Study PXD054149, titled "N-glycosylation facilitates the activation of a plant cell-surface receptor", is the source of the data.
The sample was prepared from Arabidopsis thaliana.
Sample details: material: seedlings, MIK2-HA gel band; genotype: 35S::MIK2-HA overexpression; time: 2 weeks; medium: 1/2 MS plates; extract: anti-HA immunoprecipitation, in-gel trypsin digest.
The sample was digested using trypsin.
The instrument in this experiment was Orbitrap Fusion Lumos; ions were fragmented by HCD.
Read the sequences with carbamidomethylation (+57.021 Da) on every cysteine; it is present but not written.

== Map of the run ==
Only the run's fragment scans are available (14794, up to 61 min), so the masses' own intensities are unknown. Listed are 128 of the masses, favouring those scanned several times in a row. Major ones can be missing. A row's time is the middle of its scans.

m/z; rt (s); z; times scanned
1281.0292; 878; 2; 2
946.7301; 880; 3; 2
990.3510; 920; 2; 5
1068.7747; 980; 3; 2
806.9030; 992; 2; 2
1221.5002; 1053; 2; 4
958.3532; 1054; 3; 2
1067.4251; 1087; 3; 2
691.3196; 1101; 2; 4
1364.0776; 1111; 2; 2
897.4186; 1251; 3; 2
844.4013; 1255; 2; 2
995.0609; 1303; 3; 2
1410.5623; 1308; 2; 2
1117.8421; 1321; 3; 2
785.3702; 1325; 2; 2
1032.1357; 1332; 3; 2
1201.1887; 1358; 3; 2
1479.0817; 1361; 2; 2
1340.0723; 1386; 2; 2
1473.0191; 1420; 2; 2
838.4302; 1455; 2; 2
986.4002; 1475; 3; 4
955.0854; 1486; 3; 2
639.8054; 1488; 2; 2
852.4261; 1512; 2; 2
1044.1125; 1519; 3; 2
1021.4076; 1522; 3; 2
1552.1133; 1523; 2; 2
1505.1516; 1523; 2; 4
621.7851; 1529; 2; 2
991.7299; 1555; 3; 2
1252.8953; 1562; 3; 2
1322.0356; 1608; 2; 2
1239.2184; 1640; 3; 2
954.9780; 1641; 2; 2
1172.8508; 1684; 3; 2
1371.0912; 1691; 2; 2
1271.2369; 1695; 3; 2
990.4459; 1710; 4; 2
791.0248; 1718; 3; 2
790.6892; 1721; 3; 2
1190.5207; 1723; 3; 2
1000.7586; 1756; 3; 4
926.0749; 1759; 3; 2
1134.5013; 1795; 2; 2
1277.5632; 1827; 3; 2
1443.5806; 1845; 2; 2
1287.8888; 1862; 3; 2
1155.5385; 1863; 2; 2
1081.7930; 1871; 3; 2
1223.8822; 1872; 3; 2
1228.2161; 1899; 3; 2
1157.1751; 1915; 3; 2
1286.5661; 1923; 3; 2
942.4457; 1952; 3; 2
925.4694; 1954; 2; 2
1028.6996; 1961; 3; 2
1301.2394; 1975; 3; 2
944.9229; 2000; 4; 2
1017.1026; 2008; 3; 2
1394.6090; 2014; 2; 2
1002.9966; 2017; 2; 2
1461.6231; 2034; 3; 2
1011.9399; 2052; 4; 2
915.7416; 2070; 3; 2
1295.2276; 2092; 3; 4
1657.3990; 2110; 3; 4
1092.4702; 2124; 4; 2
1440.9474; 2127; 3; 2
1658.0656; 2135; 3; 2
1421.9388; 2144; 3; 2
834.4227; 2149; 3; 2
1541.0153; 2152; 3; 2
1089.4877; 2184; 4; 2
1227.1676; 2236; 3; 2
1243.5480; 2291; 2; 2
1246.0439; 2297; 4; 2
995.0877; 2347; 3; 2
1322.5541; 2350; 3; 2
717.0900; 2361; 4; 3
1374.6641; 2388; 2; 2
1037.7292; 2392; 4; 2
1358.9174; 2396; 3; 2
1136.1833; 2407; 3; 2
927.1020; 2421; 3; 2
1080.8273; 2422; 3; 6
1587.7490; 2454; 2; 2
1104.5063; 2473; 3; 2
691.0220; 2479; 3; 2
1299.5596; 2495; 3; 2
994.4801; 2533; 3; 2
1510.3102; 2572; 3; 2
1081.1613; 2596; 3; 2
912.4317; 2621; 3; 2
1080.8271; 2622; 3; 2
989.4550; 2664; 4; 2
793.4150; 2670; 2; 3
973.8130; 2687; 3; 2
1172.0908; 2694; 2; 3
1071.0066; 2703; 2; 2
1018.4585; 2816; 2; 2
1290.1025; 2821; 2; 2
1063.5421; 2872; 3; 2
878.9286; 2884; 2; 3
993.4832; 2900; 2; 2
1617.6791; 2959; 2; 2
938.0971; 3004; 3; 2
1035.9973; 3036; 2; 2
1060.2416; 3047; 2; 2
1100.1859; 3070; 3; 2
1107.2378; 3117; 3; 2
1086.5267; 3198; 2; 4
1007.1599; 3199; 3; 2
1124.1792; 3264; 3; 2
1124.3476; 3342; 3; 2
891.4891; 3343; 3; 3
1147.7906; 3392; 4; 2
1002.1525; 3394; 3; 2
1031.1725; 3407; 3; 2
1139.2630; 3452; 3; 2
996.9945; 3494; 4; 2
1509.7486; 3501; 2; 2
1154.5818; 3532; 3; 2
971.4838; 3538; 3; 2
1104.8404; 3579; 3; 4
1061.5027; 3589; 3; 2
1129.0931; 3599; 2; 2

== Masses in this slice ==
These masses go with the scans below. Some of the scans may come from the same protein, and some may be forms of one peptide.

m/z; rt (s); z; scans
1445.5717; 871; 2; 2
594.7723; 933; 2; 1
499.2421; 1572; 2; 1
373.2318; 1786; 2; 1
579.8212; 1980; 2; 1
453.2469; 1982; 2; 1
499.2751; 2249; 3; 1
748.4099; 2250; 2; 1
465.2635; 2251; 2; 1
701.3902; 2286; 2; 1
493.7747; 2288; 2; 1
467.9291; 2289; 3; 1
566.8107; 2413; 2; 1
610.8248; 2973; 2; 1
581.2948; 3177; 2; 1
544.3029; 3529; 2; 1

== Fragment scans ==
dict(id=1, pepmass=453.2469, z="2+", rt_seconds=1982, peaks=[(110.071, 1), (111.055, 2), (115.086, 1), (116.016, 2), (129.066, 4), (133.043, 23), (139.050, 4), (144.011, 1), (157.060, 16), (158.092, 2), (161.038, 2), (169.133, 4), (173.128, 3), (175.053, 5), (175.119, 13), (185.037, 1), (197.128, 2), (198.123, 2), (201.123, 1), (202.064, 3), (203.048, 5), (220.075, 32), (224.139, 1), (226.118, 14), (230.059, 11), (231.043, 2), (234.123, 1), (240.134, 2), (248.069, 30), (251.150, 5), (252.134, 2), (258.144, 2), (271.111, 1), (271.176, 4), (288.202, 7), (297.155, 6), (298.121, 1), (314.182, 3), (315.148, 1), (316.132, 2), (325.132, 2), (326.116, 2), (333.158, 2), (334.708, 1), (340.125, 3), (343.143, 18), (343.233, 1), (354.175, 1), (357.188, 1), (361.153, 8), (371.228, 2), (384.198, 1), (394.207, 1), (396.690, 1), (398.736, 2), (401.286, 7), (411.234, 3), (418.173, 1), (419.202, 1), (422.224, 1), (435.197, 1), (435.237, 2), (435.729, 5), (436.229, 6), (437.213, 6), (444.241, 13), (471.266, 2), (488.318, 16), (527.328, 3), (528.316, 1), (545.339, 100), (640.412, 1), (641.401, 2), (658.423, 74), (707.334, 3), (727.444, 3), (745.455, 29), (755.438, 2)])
Candidates:
1) CSLGSIIR (0.99)
Identified fragments: a1 = 133.043, y1-NH3 = 158.092, internal SL-CO = 173.128, y1 = 175.119, internal SL = 201.123, a2 = 220.075, b2-H2O = 230.059, internal SLG-H2O = 240.134, b2 = 248.069, internal SLG = 258.144, y2-NH3 = 271.176, y2 = 288.202, a3 = 333.158, b3-H2O = 343.143, b3 = 361.153, internal LGSI = 371.228, y3 = 401.286, b4 = 418.173, precursor-H2O^2 = 444.241, y4 = 488.318, y5-H2O = 527.328, y5-NH3 = 528.316, y5 = 545.339, y6-H2O = 640.412, y6-NH3 = 641.401, y6 = 658.423, y7-H2O = 727.444, y7 = 745.455

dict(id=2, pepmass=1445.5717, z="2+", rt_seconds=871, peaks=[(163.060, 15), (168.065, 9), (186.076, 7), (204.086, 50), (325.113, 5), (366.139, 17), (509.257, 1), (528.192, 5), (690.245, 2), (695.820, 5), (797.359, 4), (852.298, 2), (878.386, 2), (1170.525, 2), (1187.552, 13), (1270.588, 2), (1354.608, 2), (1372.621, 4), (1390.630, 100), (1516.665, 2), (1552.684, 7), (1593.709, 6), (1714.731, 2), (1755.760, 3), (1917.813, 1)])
Candidates: unassigned

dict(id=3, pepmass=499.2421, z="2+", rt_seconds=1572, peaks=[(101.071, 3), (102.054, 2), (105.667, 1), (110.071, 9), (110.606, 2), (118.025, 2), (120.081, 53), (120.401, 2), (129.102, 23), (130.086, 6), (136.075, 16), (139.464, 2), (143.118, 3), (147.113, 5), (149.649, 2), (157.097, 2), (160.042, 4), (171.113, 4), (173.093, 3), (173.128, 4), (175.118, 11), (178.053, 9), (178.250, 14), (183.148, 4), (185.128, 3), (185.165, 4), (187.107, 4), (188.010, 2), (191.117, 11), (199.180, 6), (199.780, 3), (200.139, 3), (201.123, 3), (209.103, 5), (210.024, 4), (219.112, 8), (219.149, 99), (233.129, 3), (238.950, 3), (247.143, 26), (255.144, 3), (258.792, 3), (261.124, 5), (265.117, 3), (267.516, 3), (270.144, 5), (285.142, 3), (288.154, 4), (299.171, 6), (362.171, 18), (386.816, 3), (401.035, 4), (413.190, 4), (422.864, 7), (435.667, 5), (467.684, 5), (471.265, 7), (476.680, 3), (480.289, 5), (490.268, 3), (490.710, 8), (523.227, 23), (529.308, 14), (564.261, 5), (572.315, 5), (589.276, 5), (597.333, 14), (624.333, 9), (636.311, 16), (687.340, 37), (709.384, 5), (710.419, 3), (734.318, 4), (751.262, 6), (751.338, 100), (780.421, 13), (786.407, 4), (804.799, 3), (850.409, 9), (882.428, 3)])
Candidates:
1) FVDLSM(+15.99)NR (0.99)
Identified fragments: imm(F) = 120.081, internal LS-CO = 173.128, y1 = 175.118, internal LS = 201.123, a2 = 219.149, b2 = 247.143, b3 = 362.171, y4 = 523.227, y5-CH4SO = 572.315, y5 = 636.311, y6-CH4SO = 687.340, y6-NH3 = 734.318, y6 = 751.338, y7-CH4SO = 786.407, y7 = 850.409

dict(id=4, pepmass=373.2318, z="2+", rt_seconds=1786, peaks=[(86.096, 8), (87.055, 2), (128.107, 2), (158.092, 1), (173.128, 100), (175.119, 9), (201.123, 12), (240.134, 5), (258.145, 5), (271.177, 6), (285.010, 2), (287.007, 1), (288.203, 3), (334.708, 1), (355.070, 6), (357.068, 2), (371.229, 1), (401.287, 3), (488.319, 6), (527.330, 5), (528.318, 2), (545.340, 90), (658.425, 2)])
Relative to scan 1, the neutral mass is about 160.03 Da lighter. The peaks in common include scan 1's y1, y2, y3, y4, y5 and y6. Shifted by that mass: that scan's b3 to 201.123 (b2 here), b4 to 258.145 (b3 here).
Candidates:
1) SLGSIIR (0.99)
Identified fragments: imm(L/I) = 86.096, y1-NH3 = 158.092, a2 = 173.128, y1 = 175.119, b2 = 201.123, b3-H2O = 240.134, b3 = 258.145, y2-NH3 = 271.177, y2 = 288.203, internal LGSI = 371.229, y3 = 401.287, y4 = 488.319, y5-H2O = 527.330, y5-NH3 = 528.318, y5 = 545.340, y6 = 658.425

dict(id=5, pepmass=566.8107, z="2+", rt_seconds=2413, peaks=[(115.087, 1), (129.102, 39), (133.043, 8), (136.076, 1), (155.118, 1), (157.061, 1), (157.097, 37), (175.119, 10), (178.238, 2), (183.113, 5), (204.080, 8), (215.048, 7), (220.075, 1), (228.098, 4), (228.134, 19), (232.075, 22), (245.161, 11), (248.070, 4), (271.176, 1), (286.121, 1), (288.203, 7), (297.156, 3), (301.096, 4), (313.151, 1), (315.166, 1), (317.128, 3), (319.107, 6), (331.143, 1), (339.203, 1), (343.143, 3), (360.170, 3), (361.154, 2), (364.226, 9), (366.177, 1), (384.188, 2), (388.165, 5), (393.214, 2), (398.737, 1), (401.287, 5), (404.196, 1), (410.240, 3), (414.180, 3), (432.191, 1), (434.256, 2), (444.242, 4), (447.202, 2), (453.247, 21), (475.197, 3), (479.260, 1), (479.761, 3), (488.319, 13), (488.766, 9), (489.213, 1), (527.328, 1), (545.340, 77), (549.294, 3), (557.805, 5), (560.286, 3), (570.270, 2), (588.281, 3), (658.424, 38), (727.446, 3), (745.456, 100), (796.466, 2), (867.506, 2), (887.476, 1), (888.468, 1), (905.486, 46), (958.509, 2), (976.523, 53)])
Against scan 1, this peptide measures about 227.13 Da heavier. Recurring here: that scan's y1, y2, y3, y4, y5, y6 and y7. Moved by the same mass: that scan's b2 to 475.197 (b5 here), b3 to 588.281 (b6 here).
Candidates:
1) GVACSLGSIIR (0.99)
Identified fragments: a2 = 129.102, imm(C(cam)) = 133.043, b2 = 157.097, y1 = 175.119, internal AC-CO = 204.080, internal CS-CO = 220.075, b3 = 228.134, internal AC = 232.075, internal CS = 248.070, y2-NH3 = 271.176, y2 = 288.203, internal ACS-H2O = 301.096, internal ACS = 319.107, internal VAC = 331.143, internal CSL-H2O = 343.143, a4 = 360.170, internal CSL = 361.154, y7-H2O^2 = 364.226, b4 = 388.165, y3 = 401.287, internal ACSL = 432.191, y8-H2O^2 = 444.242, a5 = 447.202, y8^2 = 453.247, b5 = 475.197, y9-H2O^2 = 479.761, y4 = 488.319, y9^2 = 488.766, y5-H2O = 527.328, y5 = 545.340, precursor-H2O^2 = 557.805, a6 = 560.286, b6-H2O = 570.270, b6 = 588.281, y6 = 658.424, y7-H2O = 727.446, y7 = 745.456, y8-H2O = 887.476, y8-NH3 = 888.468, y8 = 905.486, b10 = 958.509, y9 = 976.523

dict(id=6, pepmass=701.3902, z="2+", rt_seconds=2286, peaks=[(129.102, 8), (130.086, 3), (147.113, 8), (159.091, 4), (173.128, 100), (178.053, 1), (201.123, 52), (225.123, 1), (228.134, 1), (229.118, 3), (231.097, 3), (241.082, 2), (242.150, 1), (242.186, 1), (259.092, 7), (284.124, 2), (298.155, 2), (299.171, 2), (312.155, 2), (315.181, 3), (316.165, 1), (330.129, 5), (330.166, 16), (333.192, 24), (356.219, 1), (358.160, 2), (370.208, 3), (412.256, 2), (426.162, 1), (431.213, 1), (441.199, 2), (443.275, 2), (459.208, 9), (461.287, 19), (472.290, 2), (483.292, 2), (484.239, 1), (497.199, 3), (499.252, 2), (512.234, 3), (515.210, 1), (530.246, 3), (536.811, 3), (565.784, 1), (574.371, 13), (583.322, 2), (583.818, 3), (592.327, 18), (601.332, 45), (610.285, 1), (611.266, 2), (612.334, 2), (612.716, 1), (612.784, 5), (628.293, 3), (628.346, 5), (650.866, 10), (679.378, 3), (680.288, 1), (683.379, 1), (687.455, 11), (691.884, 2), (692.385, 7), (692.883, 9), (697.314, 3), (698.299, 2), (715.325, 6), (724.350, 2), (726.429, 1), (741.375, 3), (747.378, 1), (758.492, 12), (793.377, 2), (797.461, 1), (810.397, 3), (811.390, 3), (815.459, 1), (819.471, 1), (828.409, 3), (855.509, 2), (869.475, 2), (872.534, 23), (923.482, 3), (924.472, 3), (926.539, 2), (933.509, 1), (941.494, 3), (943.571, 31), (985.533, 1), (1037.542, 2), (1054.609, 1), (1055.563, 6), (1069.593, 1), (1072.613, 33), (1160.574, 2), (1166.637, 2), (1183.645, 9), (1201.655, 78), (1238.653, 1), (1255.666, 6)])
Candidates:
1) TVEEANALLKWK (0.99)
Identified fragments: y1-H2O = 129.102, y1-NH3 = 130.086, y1 = 147.113, imm(W) = 159.091, a2 = 173.128, b2 = 201.123, internal VE = 229.118, internal EE-CO = 231.097, internal EE-H2O = 241.082, internal LK = 242.186, internal EE = 259.092, internal NAL = 299.171, b3-H2O = 312.155, y2-H2O = 315.181, y2-NH3 = 316.165, internal EEA = 330.129, b3 = 330.166, y2 = 333.192, internal VEE = 358.160, internal ANAL = 370.208, internal NALL = 412.256, a4 = 431.213, b4-H2O = 441.199, y3-H2O = 443.275, b4 = 459.208, y3 = 461.287, y8^2 = 472.290, b5-H2O = 512.234, b5 = 530.246, y9^2 = 536.811, y4 = 574.371, y10-H2O^2 = 592.327, y10^2 = 601.332, y11^2 = 650.866, y5 = 687.455, precursor-H2O^2 = 692.385, precursor-NH3^2 = 692.883, b7-H2O = 697.314, b7-NH3 = 698.299, b7 = 715.325, y6 = 758.492, b8-H2O = 810.397, b8-NH3 = 811.390, b8 = 828.409, y7-NH3 = 855.509, y7 = 872.534, b9-H2O = 923.482, b9-NH3 = 924.472, y8-NH3 = 926.539, b9 = 941.494, y8 = 943.571, y9-H2O = 1054.609, b10 = 1069.593, y9 = 1072.613, y10-H2O = 1183.645, y10 = 1201.655, b11 = 1255.666

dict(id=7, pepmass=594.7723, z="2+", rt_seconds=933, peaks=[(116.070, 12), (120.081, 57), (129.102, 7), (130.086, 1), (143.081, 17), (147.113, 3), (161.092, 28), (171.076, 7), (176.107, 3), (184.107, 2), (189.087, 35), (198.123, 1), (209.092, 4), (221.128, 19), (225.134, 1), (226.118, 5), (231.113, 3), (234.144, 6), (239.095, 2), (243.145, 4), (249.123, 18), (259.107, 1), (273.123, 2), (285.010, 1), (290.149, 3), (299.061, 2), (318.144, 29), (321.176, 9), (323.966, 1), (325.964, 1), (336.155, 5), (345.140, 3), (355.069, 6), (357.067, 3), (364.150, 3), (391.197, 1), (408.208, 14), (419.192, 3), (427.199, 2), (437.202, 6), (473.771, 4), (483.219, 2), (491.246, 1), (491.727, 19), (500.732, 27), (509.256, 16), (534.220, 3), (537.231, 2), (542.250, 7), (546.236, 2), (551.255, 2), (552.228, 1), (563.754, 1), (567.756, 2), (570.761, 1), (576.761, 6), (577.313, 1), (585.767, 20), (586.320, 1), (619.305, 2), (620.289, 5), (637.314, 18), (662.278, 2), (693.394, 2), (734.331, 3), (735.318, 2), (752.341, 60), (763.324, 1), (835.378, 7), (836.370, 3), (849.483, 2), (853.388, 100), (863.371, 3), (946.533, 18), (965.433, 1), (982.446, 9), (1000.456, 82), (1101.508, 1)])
Candidates:
1) STFTN(+0.98)QTSSSK (0.99)
Identified fragments: imm(F) = 120.081, y1-H2O = 129.102, y1-NH3 = 130.086, y1 = 147.113, a2 = 161.092, b2-H2O = 171.076, b2 = 189.087, internal TF-CO = 221.128, internal TF-H2O = 231.113, y2 = 234.144, internal TF = 249.123, b3-H2O = 318.144, y3 = 321.176, b3 = 336.155, internal TN(+0.98)Q = 345.140, internal FTN(+0.98) = 364.150, y4 = 408.208, b4-H2O = 419.192, y8^2 = 427.199, b4 = 437.202, y5-H2O = 491.246, y9-H2O^2 = 491.727, y9^2 = 500.732, y5 = 509.256, b5-H2O = 534.220, y10-H2O^2 = 542.250, y10^2 = 551.255, b5 = 552.228, precursor-H2O^2 = 585.767, y6-H2O = 619.305, y6-NH3 = 620.289, y6 = 637.314, b6-H2O = 662.278, y7-H2O = 734.331, y7-NH3 = 735.318, y7 = 752.341, b7-H2O = 763.324, y8-H2O = 835.378, y8-NH3 = 836.370, y8 = 853.388, y9-H2O = 982.446, y9 = 1000.456, y10 = 1101.508

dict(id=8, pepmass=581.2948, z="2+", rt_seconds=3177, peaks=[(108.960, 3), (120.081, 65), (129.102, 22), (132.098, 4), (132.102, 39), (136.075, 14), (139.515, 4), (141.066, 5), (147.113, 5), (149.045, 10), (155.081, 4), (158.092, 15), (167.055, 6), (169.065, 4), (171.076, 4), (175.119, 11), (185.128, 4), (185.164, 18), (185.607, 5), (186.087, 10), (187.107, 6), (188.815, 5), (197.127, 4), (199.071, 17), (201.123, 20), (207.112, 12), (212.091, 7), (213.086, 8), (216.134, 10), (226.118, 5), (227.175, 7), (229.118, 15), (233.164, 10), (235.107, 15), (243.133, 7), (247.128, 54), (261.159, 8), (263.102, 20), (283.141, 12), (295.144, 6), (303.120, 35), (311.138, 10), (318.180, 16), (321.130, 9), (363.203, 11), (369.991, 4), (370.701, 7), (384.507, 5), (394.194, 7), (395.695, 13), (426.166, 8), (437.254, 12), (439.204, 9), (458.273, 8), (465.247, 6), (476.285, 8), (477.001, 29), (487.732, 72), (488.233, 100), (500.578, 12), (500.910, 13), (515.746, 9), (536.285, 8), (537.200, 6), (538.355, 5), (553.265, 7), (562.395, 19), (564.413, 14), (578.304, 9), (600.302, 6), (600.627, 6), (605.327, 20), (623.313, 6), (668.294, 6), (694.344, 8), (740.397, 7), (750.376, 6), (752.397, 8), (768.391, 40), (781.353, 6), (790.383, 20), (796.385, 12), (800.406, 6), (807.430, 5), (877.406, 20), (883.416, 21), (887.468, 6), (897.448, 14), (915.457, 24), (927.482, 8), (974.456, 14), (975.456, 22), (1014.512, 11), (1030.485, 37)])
Candidates:
1) FSKLEYFDL (0.99)
Identified fragments: imm(F) = 120.081, y1 = 132.102, imm(Y) = 136.075, a2 = 207.112, y2-H2O = 229.118, b2 = 235.107, y2 = 247.128, b3 = 363.203, y3 = 394.194, internal YFD = 426.166, b4-H2O = 458.273, b4 = 476.285, b8^2 = 515.746, internal LEYF = 553.265, b5 = 605.327, y5-H2O = 668.294, a6 = 740.397, b6-H2O = 750.376, b6 = 768.391, a7 = 887.468, b7-H2O = 897.448, b7 = 915.457, y7 = 927.482, y8 = 1014.512, b8 = 1030.485

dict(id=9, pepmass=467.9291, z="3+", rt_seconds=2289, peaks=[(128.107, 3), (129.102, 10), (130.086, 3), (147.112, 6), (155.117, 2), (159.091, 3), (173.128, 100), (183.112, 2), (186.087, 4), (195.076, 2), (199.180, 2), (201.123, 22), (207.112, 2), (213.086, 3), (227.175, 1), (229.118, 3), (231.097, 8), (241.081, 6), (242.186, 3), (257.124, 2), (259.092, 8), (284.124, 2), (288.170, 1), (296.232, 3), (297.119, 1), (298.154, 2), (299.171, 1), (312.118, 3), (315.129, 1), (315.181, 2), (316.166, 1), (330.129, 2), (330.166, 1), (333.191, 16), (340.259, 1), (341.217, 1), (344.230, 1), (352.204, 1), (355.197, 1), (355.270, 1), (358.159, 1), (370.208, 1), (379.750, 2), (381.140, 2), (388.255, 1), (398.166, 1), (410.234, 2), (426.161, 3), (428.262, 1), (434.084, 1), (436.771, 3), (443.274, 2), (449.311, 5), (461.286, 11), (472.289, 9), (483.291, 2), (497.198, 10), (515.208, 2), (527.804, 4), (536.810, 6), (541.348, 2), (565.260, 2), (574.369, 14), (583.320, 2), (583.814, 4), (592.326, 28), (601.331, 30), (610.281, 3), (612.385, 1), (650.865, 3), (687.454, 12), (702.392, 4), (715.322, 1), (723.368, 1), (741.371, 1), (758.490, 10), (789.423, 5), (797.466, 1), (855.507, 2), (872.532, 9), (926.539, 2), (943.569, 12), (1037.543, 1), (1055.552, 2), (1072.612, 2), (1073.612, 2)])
Same neutral mass as scan 6, in a different charge state and at about the same time. Shared peaks include scan 6's y6, y7, y8, y8^2, y9, y9^2, y10^2 and y11^2.
Candidates:
1) TVEEANALLKWK (0.99)
Identified fragments: y1-H2O = 129.102, y1-NH3 = 130.086, y1 = 147.112, imm(W) = 159.091, a2 = 173.128, b2-H2O = 183.112, internal AN = 186.087, internal LL-CO = 199.180, b2 = 201.123, internal LL = 227.175, internal VE = 229.118, internal EE-CO = 231.097, internal EE-H2O = 241.081, internal LK = 242.186, internal ANA = 257.124, internal EE = 259.092, internal EAN-H2O = 297.119, internal NAL = 299.171, internal EEA-H2O = 312.118, internal EAN = 315.129, y2-H2O = 315.181, y2-NH3 = 316.166, internal EEA = 330.129, b3 = 330.166, y2 = 333.191, y5^2 = 344.230, internal LLK = 355.270, internal VEE = 358.159, internal ANAL = 370.208, y6^2 = 379.750, internal LKW = 428.262, y7^2 = 436.771, y3-H2O = 443.274, y3 = 461.286, y8^2 = 472.289, y9-H2O^2 = 527.804, y9^2 = 536.810, internal LLKW = 541.348, y4 = 574.369, y10-H2O^2 = 592.326, y10^2 = 601.331, y11^2 = 650.865, y5 = 687.454, b7 = 715.322, y6 = 758.490, y7-NH3 = 855.507, y7 = 872.532, y8-NH3 = 926.539, y8 = 943.569, y9 = 1072.612, y9 iso1 = 1073.612

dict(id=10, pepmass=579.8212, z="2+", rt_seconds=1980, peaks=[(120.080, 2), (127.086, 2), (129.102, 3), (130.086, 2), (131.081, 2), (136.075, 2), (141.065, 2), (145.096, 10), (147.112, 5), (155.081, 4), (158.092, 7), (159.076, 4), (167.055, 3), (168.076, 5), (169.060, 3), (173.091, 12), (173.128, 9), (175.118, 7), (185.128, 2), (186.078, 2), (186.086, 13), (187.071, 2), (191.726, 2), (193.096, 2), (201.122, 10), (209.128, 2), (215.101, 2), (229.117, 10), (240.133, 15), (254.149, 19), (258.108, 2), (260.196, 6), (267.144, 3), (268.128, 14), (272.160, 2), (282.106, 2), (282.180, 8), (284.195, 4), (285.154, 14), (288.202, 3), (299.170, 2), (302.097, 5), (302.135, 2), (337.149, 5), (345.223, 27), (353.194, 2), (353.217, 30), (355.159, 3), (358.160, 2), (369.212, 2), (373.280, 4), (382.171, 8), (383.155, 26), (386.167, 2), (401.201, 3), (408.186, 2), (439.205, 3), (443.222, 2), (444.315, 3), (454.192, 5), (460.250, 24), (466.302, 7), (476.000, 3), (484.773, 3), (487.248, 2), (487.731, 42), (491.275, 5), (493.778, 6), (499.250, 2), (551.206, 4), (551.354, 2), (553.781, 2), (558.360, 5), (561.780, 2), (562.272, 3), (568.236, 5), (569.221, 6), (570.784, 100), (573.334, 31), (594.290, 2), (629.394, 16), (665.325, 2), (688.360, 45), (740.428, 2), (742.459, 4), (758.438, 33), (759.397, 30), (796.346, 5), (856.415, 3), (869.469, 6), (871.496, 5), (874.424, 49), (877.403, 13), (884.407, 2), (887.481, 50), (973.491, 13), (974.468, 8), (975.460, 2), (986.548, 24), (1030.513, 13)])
Candidates:
1) ATVEEANALLK (0.99)
Identified fragments: y1-H2O = 129.102, y1-NH3 = 130.086, a2 = 145.096, y1 = 147.112, b2-H2O = 155.081, b2 = 173.091, b3-H2O = 254.149, y2 = 260.196, b3 = 272.160, internal NAL = 299.170, internal VEE = 358.160, y3 = 373.280, internal EANA = 386.167, b4 = 401.201, y4 = 444.315, y9-H2O^2 = 484.773, y9^2 = 493.778, y5 = 558.360, y6 = 629.394, y7-H2O = 740.428, y7 = 758.438, y8-H2O = 869.469, y8 = 887.481, y9 = 986.548

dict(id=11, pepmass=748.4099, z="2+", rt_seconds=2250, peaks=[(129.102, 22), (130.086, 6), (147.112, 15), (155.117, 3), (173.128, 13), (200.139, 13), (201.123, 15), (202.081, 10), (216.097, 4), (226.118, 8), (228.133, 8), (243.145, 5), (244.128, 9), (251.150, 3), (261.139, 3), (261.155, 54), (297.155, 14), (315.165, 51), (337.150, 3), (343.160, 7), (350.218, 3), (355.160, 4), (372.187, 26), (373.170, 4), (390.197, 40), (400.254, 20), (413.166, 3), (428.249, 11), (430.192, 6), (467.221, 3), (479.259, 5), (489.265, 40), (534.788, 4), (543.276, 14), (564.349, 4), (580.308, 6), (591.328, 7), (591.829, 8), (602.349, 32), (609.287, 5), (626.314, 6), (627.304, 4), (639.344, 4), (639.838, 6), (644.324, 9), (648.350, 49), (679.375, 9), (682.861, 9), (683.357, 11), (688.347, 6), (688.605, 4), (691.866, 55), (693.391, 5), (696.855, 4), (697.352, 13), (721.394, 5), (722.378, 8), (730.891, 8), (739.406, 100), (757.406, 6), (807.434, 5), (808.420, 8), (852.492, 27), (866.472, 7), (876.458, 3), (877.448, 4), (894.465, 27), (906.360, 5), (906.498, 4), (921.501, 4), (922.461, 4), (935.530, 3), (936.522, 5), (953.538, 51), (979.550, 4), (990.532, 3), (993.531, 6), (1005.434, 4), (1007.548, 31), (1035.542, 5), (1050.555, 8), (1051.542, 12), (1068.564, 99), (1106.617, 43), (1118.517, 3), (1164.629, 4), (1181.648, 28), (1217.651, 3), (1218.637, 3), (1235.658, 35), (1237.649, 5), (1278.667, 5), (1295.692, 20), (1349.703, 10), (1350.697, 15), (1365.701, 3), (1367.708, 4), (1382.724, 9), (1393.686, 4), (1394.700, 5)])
Candidates:
1) LSNLDTLHLVENK (0.99)
Identified fragments: y1-H2O = 129.102, y1-NH3 = 130.086, y1 = 147.112, a2 = 173.128, internal NL-CO = 200.139, b2 = 201.123, internal SN = 202.081, internal NL = 228.133, y2-H2O = 243.145, y2-NH3 = 244.128, internal LH = 251.150, y2 = 261.155, b3-H2O = 297.155, b3 = 315.165, internal NLD = 343.160, internal HLV = 350.218, y3-H2O = 372.187, y3-NH3 = 373.170, y3 = 390.197, a4 = 400.254, b4 = 428.249, internal SNLD = 430.192, internal DTLH = 467.221, internal HLVE = 479.259, y4 = 489.265, y9^2 = 534.788, b5 = 543.276, y10^2 = 591.328, y10^2 iso1 = 591.829, y5 = 602.349, b6-H2O = 626.314, y11-H2O^2 = 639.344, y11-NH3^2 = 639.838, b6 = 644.324, y11^2 = 648.350, y12-H2O^2 = 682.861, y12-NH3^2 = 683.357, y12^2 = 691.866, y6-H2O = 721.394, y6-NH3 = 722.378, y6 = 739.406, b7 = 757.406, y7 = 852.492, a8 = 866.472, b8-H2O = 876.458, b8 = 894.465, y8-H2O = 935.530, y8 = 953.538, a9 = 979.550, b9-NH3 = 990.532, b9 = 1007.548, y9-H2O = 1050.555, y9-NH3 = 1051.542, y9 = 1068.564, b10 = 1106.617, y10-NH3 = 1164.629, y10 = 1181.648, b11-H2O = 1217.651, b11-NH3 = 1218.637, b11 = 1235.658, y11-NH3 = 1278.667, y11 = 1295.692, b12 = 1349.703, b12 iso1 = 1350.697, y12-NH3 = 1365.701, y12 = 1382.724

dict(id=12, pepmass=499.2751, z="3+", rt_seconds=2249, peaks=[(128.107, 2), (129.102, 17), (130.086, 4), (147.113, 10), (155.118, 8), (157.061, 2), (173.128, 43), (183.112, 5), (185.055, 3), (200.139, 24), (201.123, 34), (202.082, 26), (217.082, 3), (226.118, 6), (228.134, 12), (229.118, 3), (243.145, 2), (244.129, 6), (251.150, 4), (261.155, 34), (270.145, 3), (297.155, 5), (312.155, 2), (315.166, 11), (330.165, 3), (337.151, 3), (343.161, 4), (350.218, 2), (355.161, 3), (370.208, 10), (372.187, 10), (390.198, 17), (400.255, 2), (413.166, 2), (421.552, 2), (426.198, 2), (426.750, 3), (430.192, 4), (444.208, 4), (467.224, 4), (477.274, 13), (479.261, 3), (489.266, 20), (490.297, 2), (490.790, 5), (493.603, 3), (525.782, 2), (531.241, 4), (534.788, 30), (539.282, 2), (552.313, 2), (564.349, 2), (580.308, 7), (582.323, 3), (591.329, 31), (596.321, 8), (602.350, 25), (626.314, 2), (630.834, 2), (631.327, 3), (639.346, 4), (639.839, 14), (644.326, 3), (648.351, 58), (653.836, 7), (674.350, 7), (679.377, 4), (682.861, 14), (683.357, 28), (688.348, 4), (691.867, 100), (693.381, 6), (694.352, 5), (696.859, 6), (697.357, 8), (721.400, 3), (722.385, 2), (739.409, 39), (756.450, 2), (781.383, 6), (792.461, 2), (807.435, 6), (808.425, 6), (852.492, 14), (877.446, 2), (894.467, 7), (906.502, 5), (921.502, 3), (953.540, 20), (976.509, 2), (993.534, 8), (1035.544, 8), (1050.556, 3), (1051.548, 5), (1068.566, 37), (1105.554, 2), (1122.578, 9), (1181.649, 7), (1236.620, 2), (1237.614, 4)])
Same neutral mass as scan 11, at another charge and at about the same time. Shared peaks include scan 11's y7, y8, y9, y9^2, y10, y10^2, y11^2 and y12^2.
Candidates:
1) LSNLDTLHLVENK (0.99)
Identified fragments: y1-H2O = 129.102, y1-NH3 = 130.086, y1 = 147.113, a2 = 173.128, b2-H2O = 183.112, internal NL-CO = 200.139, b2 = 201.123, internal SN = 202.082, internal DT = 217.082, internal NL = 228.134, internal LD = 229.118, y2-H2O = 243.145, y2-NH3 = 244.129, internal LH = 251.150, y2 = 261.155, b3-H2O = 297.155, internal LDT-H2O = 312.155, b3 = 315.166, internal LDT = 330.165, internal NLD = 343.161, internal HLV = 350.218, y6^2 = 370.208, y3-H2O = 372.187, y3 = 390.198, y7^2 = 426.750, internal SNLD = 430.192, internal NLDT = 444.208, internal DTLH = 467.224, y8^2 = 477.274, internal HLVE = 479.261, y4 = 489.266, precursor-NH3^3 = 493.603, y9-H2O^2 = 525.782, y9^2 = 534.788, y10-H2O^2 = 582.323, y10^2 = 591.329, y5 = 602.350, b6-H2O = 626.314, y11-H2O^2 = 639.346, y11-NH3^2 = 639.839, b6 = 644.326, y11^2 = 648.351, y12-H2O^2 = 682.861, y12-NH3^2 = 683.357, y12^2 = 691.867, y6-H2O = 721.400, y6-NH3 = 722.385, y6 = 739.409, y7 = 852.492, b8-NH3 = 877.446, b8 = 894.467, y8 = 953.540, y9-H2O = 1050.556, y9-NH3 = 1051.548, y9 = 1068.566, y10 = 1181.649

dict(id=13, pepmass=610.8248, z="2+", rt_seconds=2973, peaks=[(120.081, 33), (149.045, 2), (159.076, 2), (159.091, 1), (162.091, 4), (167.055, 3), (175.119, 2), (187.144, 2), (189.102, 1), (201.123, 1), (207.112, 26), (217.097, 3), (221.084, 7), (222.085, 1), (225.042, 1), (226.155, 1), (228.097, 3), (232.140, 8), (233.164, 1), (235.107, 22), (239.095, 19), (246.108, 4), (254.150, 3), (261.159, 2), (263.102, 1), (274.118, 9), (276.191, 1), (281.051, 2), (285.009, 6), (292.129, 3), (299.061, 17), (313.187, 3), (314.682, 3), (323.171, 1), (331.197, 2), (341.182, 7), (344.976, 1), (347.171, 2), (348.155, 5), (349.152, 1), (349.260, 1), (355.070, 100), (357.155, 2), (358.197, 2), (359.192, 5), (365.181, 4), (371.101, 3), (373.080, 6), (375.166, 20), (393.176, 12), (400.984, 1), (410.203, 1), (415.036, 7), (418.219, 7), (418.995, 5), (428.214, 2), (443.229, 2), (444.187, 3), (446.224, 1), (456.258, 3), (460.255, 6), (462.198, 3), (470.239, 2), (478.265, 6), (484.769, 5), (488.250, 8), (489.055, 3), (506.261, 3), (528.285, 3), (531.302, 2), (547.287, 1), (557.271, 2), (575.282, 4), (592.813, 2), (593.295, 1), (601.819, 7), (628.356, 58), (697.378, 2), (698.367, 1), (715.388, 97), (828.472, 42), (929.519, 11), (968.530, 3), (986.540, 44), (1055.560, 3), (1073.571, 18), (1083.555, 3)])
Candidates:
1) FSGTISPLWGR (0.99)
Identified fragments: imm(F) = 120.081, internal GT = 159.076, imm(W) = 159.091, y1 = 175.119, internal IS = 201.123, a2 = 207.112, b2-H2O = 217.097, internal SGT-H2O = 228.097, y2 = 232.140, b2 = 235.107, internal SGT = 246.108, b3-H2O = 274.118, b3 = 292.129, y5^2 = 314.682, y6^2 = 358.197, internal SGTI = 359.192, a4 = 365.181, b4-H2O = 375.166, b4 = 393.176, y3 = 418.219, y8-H2O^2 = 456.258, a5 = 478.265, y9-H2O^2 = 484.769, b5-H2O = 488.250, b5 = 506.261, y10-H2O^2 = 528.285, y4 = 531.302, b6-H2O = 575.282, b6 = 593.295, precursor-H2O^2 = 601.819, y5 = 628.356, y6-H2O = 697.378, y6-NH3 = 698.367, y6 = 715.388, y7 = 828.472, y8 = 929.519, y9-H2O = 968.530, y9 = 986.540, y10-H2O = 1055.560, y10 = 1073.571

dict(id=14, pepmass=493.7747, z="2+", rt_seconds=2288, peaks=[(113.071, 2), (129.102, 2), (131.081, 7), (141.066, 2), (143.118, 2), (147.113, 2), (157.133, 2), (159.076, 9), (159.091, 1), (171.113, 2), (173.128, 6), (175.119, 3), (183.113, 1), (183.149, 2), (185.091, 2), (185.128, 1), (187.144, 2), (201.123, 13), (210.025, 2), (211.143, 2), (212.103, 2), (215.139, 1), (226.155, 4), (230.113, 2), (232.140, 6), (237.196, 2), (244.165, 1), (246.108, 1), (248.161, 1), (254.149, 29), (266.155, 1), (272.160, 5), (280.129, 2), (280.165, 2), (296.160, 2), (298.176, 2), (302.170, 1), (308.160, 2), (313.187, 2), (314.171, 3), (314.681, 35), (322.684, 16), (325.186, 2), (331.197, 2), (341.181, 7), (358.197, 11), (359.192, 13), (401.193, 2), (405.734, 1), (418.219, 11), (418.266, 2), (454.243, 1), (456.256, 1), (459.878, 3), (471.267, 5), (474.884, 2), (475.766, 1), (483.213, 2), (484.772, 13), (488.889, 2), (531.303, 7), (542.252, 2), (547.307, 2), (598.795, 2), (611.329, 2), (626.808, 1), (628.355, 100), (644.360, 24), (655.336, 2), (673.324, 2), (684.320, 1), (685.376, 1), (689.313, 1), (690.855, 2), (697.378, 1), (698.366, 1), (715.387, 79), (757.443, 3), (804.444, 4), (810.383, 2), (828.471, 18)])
Relative to scan 13, the neutral mass is about 234.10 Da lighter. Shared peaks include scan 13's y2, y3, y4, y5, y5^2, y6, y6^2 and y7. Moved by the same mass: scan 13's b4 to 159.076 (b2 here), b5 to 272.160 (b3 here), b6 to 359.192 (b4 here).
Candidates:
1) GTISPLWGR (0.99)
Identified fragments: a2 = 131.081, b2-H2O = 141.066, b2 = 159.076, imm(W) = 159.091, internal IS-CO = 173.128, y1 = 175.119, internal IS-H2O = 183.113, internal PL-CO = 183.149, internal SP = 185.091, internal TI-CO = 187.144, internal IS = 201.123, internal PL = 211.143, internal TI = 215.139, y2 = 232.140, a3 = 244.165, b3-H2O = 254.149, y4^2 = 266.155, b3 = 272.160, internal ISP-H2O = 280.165, internal ISP = 298.176, internal TIS = 302.170, y5^2 = 314.681, a4 = 331.197, b4-H2O = 341.181, y6^2 = 358.197, b4 = 359.192, y3-NH3 = 401.193, y7-H2O^2 = 405.734, y3 = 418.219, internal PLWG = 454.243, y8-H2O^2 = 456.256, precursor-H2O^2 = 484.772, y4 = 531.303, y5-NH3 = 611.329, y5 = 628.355, y6-H2O = 697.378, y6-NH3 = 698.366, y6 = 715.387, y7 = 828.471

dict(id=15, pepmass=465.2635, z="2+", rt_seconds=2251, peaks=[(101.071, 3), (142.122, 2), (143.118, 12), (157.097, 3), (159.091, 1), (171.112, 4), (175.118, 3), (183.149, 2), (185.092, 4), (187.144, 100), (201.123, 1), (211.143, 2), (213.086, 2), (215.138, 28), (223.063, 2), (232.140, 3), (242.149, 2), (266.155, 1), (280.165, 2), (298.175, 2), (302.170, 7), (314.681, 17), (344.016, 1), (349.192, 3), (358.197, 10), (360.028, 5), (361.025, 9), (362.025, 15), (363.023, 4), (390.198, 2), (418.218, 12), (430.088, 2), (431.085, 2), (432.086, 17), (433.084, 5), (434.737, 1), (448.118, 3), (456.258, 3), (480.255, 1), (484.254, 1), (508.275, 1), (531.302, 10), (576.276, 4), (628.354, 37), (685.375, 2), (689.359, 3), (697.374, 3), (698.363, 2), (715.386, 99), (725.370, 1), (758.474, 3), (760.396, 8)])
Relative to scan 14, this peptide measures about 57.02 Da lighter. Recurring here: that scan's y2, y3, y4, y4^2, y5, y5^2, y6 and y6^2. Moved by the same mass: scan 14's b3 to 215.138 (b2 here), b4 to 302.170 (b3 here).
Candidates:
1) TISPLWGR (0.99)
Identified fragments: internal SP-CO = 157.097, imm(W) = 159.091, y1 = 175.118, internal PL-CO = 183.149, internal SP = 185.092, a2 = 187.144, internal IS = 201.123, internal PL = 211.143, b2 = 215.138, y2 = 232.140, y4^2 = 266.155, internal ISP-H2O = 280.165, internal ISP = 298.175, b3 = 302.170, y5^2 = 314.681, y6-H2O^2 = 349.192, y6^2 = 358.197, y3 = 418.218, precursor-H2O^2 = 456.258, internal SPLW = 484.254, y4 = 531.302, y5 = 628.354, y6-H2O = 697.374, y6-NH3 = 698.363, y6 = 715.386

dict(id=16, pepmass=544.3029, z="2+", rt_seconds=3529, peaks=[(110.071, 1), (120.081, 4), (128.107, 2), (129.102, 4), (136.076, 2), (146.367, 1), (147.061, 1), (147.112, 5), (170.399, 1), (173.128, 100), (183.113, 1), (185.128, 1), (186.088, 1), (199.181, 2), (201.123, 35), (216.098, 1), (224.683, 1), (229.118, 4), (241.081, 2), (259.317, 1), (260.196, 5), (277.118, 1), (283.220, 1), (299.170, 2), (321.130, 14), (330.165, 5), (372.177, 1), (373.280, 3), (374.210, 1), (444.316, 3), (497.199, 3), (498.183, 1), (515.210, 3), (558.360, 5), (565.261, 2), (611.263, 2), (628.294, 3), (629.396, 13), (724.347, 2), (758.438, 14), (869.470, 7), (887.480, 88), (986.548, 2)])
Compared with scan 10, this peptide measures about 71.04 Da lighter. Shared peaks include that scan's y2, y3, y4, y5, y6, y7, y8 and y9. Moved by the same mass: that scan's b3 to 201.123 (b2 here), b4 to 330.165 (b3 here).
Candidates:
1) TVEEANALLK (0.99)
Identified fragments: y1-H2O = 129.102, y1 = 147.112, a2 = 173.128, b2-H2O = 183.113, internal AL = 185.128, internal AN = 186.088, b2 = 201.123, internal VE = 229.118, y2 = 260.196, internal NAL = 299.170, b3 = 330.165, y3 = 373.280, y4 = 444.316, y5 = 558.360, y6 = 629.396, y7 = 758.438, y8-H2O = 869.470, y8 = 887.480, y9 = 986.548

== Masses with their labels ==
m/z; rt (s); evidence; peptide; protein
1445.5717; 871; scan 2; unknown; -
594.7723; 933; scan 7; STFTN(+0.98)QTSSSK; MIK2
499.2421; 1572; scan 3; FVDLSM(+15.99)NR; MIK2
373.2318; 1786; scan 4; SLGSIIR; MIK2
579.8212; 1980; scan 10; ATVEEANALLK; MIK2
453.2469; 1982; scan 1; CSLGSIIR; MIK2
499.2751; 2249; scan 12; LSNLDTLHLVENK; MIK2
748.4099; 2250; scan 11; LSNLDTLHLVENK; MIK2
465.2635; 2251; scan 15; TISPLWGR; MIK2
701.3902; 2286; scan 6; TVEEANALLKWK; MIK2
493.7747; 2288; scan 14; GTISPLWGR; MIK2
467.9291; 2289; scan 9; TVEEANALLKWK; MIK2
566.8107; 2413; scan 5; GVACSLGSIIR; MIK2
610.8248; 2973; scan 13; FSGTISPLWGR; MIK2
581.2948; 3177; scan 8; FSKLEYFDL; MIK2
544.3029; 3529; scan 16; TVEEANALLK; MIK2

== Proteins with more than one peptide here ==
- Scans 1, 3, 4, 5, 6, 7, 8, 9, 10, 11, 12, 13, 14, 15 and 16: 13 peptides of MDIS1-interacting receptor like kinase 2 (MIK2, Q8VZG8). These scans cover residues 46-69, 87-97, 122-149 and 165-177 of its 1045 residues.